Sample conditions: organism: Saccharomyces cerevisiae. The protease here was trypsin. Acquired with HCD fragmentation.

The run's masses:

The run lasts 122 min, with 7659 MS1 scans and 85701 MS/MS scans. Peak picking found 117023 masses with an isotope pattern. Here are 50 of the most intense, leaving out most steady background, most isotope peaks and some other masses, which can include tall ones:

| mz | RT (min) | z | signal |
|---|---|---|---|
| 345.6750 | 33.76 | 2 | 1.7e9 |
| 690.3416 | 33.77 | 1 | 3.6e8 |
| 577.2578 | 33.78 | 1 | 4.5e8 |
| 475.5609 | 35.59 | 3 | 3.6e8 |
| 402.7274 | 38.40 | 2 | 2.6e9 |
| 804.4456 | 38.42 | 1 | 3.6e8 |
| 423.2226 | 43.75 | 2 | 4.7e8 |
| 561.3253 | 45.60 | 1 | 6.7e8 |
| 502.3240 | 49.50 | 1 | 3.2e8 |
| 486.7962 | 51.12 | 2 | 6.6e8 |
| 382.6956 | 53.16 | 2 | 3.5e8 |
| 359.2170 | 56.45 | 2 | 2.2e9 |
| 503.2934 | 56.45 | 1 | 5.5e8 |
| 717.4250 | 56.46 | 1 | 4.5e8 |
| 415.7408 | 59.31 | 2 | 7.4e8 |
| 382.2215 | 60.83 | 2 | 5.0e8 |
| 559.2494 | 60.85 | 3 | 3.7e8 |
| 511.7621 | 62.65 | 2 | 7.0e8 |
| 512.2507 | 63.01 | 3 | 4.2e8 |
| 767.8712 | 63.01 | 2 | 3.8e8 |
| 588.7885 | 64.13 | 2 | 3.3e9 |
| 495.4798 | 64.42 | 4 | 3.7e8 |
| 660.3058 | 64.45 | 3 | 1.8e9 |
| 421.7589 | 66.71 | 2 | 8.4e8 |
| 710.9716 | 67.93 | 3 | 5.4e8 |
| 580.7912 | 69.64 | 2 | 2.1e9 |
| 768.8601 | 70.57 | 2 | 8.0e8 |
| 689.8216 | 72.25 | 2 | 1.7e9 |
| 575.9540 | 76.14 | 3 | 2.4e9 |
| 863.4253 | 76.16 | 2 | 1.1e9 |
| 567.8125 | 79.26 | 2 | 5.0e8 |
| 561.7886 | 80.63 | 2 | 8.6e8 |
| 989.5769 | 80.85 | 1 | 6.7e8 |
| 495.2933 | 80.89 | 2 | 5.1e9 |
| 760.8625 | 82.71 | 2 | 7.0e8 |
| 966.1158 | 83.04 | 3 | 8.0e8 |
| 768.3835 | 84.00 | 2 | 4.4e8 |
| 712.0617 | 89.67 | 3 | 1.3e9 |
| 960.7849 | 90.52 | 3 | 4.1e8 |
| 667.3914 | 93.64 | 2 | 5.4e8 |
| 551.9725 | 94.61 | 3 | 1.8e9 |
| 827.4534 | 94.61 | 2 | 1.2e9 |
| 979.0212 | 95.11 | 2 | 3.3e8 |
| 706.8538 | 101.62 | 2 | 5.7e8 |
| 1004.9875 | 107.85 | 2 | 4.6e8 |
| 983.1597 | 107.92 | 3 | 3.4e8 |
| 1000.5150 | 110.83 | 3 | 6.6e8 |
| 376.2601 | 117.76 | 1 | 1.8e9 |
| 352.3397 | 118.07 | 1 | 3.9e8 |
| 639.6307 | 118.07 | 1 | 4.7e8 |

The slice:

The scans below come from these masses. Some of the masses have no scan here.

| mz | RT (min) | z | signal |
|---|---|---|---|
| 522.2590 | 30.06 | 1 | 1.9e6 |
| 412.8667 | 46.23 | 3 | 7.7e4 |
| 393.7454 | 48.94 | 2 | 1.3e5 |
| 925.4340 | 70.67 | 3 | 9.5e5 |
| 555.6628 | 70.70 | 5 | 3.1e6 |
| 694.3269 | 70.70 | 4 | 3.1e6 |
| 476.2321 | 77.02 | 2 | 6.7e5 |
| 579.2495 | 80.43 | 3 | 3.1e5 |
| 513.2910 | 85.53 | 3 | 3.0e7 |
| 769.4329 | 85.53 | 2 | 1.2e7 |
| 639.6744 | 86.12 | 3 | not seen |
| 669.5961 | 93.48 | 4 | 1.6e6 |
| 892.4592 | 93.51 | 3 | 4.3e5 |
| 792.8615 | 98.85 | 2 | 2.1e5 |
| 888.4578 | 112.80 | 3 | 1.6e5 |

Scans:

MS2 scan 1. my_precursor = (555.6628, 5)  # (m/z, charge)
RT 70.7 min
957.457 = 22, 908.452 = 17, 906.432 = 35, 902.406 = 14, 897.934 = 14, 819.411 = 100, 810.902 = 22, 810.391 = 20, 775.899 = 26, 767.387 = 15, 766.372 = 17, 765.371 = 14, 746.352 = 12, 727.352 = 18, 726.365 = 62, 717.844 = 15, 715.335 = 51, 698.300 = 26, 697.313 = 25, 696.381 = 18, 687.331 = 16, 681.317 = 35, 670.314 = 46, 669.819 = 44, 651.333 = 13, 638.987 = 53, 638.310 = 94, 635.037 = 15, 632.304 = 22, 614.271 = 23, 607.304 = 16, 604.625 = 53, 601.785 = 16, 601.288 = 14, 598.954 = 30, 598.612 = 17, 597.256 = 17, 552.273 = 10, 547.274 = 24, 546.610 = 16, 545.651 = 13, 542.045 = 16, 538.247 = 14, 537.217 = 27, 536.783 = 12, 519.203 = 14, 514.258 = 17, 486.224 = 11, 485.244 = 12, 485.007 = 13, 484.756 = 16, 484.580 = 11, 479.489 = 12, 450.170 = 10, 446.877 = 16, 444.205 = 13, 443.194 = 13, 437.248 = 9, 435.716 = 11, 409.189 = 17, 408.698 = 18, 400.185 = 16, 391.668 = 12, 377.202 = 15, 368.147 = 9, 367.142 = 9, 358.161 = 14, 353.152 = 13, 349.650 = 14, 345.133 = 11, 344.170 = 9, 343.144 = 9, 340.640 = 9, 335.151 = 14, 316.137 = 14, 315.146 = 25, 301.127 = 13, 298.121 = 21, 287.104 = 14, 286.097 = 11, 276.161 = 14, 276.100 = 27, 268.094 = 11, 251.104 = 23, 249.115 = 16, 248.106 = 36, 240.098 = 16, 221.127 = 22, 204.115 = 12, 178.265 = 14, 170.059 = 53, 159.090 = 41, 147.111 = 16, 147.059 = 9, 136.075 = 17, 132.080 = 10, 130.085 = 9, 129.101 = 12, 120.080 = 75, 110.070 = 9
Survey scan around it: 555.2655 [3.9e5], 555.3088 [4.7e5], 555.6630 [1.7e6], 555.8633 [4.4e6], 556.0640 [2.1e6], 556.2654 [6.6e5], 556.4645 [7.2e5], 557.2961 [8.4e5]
Assignment: WQQGNTFTC[+71.0371]SVLHEGLHNHHTEK, highly likely, 90%
What each peak is:
ion	m/z
imm. H	110.070
imm. F	120.080
y1-18	129.101
y1-17	130.085
y1	147.111
imm. W	159.090
TC[+71.0371]-28 internal	248.106
TC[+71.0371] internal	276.100
y2	276.161
b2-17	298.121
b2	315.146
y3	377.202
SVLH internal	437.248
y7-17^2	443.194
y11^3	446.877
y12^3	484.580
y4	514.258
y14^3	546.610
y10^2	601.288
y10^2+i	601.785
y15^3	604.625
b5	614.271
y16^3	638.310
y5	651.333
y11^2	669.819
y17^3	687.331
b6-18	697.313
b6-17	698.300
y12-17^2	717.844
y12^2	726.365
y6	765.371
y13-17^2	767.387
y13^2	775.899
y14-18^2	810.391
y14-17^2	810.902
y14^2	819.411
y15-17^2	897.934
y7	902.406
y15^2	906.432

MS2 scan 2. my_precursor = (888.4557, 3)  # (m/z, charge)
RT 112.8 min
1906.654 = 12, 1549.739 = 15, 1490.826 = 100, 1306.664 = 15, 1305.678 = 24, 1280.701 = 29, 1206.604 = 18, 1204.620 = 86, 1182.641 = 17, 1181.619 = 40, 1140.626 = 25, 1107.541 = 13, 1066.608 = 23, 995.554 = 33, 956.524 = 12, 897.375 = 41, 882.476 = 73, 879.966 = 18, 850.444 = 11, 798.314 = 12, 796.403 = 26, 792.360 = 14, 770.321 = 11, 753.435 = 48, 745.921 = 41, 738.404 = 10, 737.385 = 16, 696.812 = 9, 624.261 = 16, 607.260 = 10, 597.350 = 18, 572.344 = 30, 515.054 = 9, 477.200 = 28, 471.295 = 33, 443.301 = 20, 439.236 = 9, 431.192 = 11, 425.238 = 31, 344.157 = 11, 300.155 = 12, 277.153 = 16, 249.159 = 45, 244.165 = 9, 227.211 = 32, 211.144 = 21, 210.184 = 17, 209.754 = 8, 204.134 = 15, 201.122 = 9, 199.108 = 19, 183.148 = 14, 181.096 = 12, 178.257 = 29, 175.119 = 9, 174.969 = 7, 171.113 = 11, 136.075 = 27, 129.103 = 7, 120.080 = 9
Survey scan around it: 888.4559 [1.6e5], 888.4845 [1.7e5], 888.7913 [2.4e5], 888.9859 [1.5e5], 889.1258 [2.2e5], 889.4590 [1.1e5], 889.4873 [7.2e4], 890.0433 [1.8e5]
Assignment: IYPTYDFC[+71.0371]VPIVDAIEGVTHALR, highly likely, 90%
What each peak is:
ion	m/z
imm. F	120.080
imm. Y	136.075
y1	175.119
a2	249.159
b2	277.153
DAI internal	300.155
PIVD internal	425.238
PTYD internal	477.200
y5	597.350
PTYDF internal	624.261
y14^2	745.921
y7	753.435
y21^3	796.403
PTYDFC[+71.0371] internal	798.314
y8	882.476
y9	995.554
y10	1066.608
y11	1181.619
y12	1280.701
y14	1490.826

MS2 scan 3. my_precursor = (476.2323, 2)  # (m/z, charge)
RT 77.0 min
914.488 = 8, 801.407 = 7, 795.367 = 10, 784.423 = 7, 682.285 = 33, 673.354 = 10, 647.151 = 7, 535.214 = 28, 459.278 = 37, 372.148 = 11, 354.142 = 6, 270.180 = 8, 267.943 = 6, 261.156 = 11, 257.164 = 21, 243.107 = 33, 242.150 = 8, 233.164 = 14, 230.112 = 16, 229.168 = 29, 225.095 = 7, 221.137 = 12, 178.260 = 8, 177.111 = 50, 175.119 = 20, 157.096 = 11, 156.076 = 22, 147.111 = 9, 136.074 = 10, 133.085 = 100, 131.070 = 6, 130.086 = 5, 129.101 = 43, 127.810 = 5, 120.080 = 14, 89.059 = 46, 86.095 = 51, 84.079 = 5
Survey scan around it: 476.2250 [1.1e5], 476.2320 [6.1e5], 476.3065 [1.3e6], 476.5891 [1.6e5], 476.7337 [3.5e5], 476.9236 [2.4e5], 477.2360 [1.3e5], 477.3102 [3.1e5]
Assignment: GVIFYESH, almost certain, 99%
What each peak is:
ion	m/z
imm. L/I	86.095
imm. F	120.080
a2	129.101
imm. Y	136.074
y1	156.076
b2	157.096
y2-18	225.095
y2	243.107
b3	270.180
y3-18	354.142
y3	372.148
y4	535.214
y5	682.285
y6	795.367

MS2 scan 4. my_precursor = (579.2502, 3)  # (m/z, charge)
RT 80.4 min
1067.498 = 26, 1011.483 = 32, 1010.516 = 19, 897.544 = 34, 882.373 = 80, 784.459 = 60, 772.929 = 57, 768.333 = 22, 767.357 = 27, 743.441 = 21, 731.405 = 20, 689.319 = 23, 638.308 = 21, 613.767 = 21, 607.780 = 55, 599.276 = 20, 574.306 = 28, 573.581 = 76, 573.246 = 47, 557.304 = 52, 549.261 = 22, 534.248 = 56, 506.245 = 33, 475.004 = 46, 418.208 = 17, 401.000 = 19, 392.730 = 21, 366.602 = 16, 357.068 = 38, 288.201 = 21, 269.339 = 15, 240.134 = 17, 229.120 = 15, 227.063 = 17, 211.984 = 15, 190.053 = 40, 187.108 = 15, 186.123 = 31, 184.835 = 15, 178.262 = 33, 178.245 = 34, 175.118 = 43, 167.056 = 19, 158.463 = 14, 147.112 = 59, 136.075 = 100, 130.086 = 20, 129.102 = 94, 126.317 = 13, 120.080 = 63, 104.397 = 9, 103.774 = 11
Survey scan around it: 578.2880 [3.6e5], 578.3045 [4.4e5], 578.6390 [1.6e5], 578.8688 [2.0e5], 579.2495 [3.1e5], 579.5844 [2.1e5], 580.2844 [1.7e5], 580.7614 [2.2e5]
Assignment: QDDYFGKDENYWR, almost certain, 99%
What each peak is:
ion	m/z
imm. F	120.080
imm. Y	136.075
y1	175.118
b2-17	227.063
y8^2	534.248
parent-18^3	573.246
parent-17^3	573.581
y9-17^2	599.276
y9^2	607.780
y4	638.308
y10^2	689.319
y5	767.357
y6	882.373
y8	1067.498

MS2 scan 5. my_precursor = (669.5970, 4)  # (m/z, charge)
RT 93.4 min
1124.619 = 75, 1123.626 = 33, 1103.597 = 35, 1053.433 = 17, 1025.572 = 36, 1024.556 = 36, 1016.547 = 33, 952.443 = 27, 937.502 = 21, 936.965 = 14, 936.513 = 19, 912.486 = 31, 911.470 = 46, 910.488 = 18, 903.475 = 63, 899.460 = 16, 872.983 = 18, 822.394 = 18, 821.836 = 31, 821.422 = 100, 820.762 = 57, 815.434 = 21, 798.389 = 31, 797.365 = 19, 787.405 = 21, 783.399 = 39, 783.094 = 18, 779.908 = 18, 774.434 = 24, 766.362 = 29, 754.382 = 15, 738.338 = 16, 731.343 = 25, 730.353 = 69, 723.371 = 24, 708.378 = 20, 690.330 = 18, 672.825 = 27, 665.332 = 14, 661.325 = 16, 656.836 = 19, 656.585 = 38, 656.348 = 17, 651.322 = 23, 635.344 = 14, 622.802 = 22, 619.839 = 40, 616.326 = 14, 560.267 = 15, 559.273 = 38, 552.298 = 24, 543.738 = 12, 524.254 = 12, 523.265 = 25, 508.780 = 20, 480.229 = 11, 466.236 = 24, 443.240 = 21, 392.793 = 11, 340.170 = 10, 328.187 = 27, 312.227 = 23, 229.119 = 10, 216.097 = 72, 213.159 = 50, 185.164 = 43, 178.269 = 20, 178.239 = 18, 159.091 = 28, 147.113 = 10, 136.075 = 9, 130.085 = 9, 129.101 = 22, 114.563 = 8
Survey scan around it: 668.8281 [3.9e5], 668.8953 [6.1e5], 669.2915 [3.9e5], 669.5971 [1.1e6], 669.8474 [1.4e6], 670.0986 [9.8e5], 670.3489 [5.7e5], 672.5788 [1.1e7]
Assignment: SQLSHHLQDALNDLSIEEKEQLK, almost certain, 99%
What each peak is:
ion	m/z
y1-18	129.101
y1-17	130.085
y1	147.113
b2	216.097
y7-18^2	443.240
b8^2	466.236
y8^2	508.780
y9^2	552.298
b10^2	559.273
parent-17^4	665.332
b12^2	672.825
b6	690.330
y18^3	708.378
y12^2	723.371
b13^2	730.353
y6	774.434
y13^2	779.908
y14^2	815.434
y21^3	820.762
y7	903.475
y16^2	936.965
y8	1016.547
y9	1103.597

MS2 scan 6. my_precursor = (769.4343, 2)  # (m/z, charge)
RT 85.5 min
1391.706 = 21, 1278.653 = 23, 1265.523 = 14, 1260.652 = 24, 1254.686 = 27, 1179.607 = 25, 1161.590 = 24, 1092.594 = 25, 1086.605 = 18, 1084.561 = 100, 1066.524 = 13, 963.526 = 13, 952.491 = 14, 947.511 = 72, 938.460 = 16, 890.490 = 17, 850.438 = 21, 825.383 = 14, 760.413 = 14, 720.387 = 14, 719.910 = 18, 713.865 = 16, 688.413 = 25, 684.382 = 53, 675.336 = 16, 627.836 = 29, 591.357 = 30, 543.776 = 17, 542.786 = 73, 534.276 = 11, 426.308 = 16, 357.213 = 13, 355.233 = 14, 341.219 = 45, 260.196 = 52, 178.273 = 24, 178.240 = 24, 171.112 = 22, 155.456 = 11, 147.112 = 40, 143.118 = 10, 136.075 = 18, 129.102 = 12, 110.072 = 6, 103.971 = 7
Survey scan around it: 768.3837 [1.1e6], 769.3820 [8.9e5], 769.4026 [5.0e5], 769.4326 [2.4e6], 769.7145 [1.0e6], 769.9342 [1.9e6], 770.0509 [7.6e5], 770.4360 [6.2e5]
Assignment: VALGIHGSDIESVLK, almost certain, 99%
What each peak is:
ion	m/z
imm. H	110.072
y1-18	129.102
a2	143.118
y1	147.112
b2	171.112
y2	260.196
b4	341.219
ALGI internal	355.233
y10-17^2	534.276
y10^2	542.786
b6	591.357
y12^2	627.836
y13^2	684.382
y6	688.413
y14^2	719.910
parent-18^2	760.413
b9	850.438
y8	890.490
y9	947.511
b10	963.526
y10	1084.561
b12-18	1161.590
b12	1179.607
y12	1254.686
b13-18	1260.652
b13	1278.653

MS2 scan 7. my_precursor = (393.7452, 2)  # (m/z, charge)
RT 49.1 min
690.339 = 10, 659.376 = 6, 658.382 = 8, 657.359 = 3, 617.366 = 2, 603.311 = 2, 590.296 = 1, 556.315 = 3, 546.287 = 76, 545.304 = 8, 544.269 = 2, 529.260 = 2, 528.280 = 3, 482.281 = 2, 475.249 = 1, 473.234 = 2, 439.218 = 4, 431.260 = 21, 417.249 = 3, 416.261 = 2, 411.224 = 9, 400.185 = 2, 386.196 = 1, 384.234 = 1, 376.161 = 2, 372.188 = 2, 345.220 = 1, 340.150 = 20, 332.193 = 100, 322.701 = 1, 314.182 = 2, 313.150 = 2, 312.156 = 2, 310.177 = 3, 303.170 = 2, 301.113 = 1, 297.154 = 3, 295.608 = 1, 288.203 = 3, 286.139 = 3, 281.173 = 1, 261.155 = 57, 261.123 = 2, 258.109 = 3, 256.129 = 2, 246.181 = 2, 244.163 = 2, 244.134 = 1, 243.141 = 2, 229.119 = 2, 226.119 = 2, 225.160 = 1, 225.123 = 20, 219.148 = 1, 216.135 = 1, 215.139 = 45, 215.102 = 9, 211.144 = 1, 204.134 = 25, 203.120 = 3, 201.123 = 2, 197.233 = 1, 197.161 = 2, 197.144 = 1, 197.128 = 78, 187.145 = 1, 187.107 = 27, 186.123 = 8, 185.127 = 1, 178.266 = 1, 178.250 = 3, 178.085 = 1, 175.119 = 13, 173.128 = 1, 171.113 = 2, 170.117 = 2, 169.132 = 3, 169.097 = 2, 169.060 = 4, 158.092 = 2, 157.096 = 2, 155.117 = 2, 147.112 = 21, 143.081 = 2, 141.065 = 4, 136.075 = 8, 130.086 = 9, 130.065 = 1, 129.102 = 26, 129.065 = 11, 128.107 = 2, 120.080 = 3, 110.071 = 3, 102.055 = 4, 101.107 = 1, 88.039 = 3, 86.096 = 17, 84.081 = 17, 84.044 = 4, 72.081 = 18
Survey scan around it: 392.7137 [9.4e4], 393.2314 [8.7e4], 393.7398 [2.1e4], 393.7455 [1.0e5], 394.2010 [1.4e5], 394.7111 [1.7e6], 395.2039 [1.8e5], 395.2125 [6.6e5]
Assignment: KLEAGIR, highly likely, 90%
What each peak is:
ion	m/z
imm. E-18	84.044
imm. K-17	84.081
imm. L/I	86.096
a1	101.107
imm. E	102.055
y1-17	158.092
y1	175.119
b2-17	225.160
y2	288.203
y3	345.220
y4	416.261
y5-17	528.280
y5	545.304
y6	658.382

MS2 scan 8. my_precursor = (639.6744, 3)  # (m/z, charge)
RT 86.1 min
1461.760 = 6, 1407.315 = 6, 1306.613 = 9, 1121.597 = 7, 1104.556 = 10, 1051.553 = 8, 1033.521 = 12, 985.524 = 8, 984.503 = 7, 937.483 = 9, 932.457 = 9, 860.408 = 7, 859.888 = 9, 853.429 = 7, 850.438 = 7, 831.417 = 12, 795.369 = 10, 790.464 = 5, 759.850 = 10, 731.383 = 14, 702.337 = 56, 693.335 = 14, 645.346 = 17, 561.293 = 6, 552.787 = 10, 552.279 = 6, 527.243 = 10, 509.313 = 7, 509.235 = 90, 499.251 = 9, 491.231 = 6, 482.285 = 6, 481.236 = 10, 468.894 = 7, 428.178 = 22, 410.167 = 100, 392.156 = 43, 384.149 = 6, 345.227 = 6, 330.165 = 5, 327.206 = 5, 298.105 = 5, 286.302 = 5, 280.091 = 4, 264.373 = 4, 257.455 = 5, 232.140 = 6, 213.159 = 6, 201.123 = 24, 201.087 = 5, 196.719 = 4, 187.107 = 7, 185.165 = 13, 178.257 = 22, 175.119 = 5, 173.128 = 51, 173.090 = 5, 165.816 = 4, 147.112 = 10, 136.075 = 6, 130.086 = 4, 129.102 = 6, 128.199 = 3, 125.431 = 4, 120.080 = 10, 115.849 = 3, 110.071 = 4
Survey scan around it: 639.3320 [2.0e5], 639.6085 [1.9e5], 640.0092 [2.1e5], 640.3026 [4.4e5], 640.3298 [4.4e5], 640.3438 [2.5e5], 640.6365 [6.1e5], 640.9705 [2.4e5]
Assignment: VINEPTAAALSFGIDDKR, highly likely, 90%
What each peak is:
ion	m/z
imm. F	120.080
y1	175.119
a2	185.165
b2	213.159
b3	327.206
y10-17^2	552.787
y10^2	561.293
y14^2	731.383
y7	850.438
y8	937.483
y9-17	1033.521
y10-17	1104.556
y10	1121.597
y14	1461.760

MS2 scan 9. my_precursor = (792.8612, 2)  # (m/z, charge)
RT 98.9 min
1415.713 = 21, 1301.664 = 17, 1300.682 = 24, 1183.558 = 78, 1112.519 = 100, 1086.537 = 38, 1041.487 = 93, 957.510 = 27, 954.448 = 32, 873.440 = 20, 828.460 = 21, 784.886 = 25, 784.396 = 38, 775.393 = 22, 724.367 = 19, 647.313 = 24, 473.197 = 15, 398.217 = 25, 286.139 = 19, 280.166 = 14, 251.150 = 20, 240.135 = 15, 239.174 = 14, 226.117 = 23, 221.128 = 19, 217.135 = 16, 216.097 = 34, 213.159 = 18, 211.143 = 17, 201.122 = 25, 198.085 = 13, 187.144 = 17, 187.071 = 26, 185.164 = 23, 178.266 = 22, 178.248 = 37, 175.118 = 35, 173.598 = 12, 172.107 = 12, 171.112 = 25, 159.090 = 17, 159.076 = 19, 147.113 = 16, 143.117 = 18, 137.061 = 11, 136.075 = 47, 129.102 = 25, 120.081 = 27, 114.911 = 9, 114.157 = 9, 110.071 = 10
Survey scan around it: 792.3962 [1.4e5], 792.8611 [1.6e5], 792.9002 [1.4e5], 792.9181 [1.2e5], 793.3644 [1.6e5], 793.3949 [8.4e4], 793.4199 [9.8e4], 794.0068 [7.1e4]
Assignment: DASQAASTEEYKER, almost certain, 99%
What each peak is:
ion	m/z
imm. Y	136.075
a2	159.076
y1	175.118
b2	187.071
b5	473.197
y11-18^2	647.313
y5	724.367
y7	954.448
y8	1041.487
y9	1112.519
y10	1183.558

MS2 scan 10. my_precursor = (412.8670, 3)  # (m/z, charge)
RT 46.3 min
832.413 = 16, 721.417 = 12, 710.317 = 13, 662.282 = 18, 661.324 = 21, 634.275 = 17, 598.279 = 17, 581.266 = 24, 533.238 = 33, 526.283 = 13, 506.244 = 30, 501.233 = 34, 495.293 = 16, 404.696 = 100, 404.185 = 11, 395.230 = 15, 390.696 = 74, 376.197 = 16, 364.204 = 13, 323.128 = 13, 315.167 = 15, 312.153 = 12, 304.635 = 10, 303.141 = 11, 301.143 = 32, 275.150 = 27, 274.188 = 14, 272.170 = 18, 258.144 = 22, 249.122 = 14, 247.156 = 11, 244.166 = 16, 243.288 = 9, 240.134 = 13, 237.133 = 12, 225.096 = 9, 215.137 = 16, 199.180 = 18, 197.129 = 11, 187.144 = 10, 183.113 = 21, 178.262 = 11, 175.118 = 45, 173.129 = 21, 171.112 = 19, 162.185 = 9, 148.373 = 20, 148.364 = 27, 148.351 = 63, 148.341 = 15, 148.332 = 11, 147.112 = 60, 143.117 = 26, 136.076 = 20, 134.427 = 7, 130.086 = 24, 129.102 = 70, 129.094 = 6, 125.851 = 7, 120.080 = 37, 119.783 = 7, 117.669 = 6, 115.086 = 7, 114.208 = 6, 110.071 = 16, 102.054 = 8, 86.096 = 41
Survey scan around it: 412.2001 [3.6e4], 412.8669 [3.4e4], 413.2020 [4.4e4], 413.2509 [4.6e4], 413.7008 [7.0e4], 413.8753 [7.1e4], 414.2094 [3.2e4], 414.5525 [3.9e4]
Assignment: no peptide assigned

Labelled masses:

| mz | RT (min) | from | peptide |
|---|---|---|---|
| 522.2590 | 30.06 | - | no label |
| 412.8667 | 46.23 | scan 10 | no label |
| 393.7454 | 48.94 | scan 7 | KLEAGIR |
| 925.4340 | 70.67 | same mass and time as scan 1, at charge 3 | WQQGNTFTC[+71.0371]SVLHEGLHNHHTEK |
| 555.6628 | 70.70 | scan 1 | WQQGNTFTC[+71.0371]SVLHEGLHNHHTEK |
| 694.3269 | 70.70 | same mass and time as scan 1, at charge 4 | WQQGNTFTC[+71.0371]SVLHEGLHNHHTEK |
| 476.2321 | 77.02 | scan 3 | GVIFYESH |
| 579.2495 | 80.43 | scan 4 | QDDYFGKDENYWR |
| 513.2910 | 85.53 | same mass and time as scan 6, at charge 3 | VALGIHGSDIESVLK |
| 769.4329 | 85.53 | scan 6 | VALGIHGSDIESVLK |
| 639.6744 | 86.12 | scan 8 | VINEPTAAALSFGIDDKR |
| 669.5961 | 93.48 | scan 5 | SQLSHHLQDALNDLSIEEKEQLK |
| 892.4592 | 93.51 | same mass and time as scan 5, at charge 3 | SQLSHHLQDALNDLSIEEKEQLK |
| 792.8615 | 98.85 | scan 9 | DASQAASTEEYKER |
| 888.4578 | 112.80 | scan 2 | IYPTYDFC[+71.0371]VPIVDAIEGVTHALR |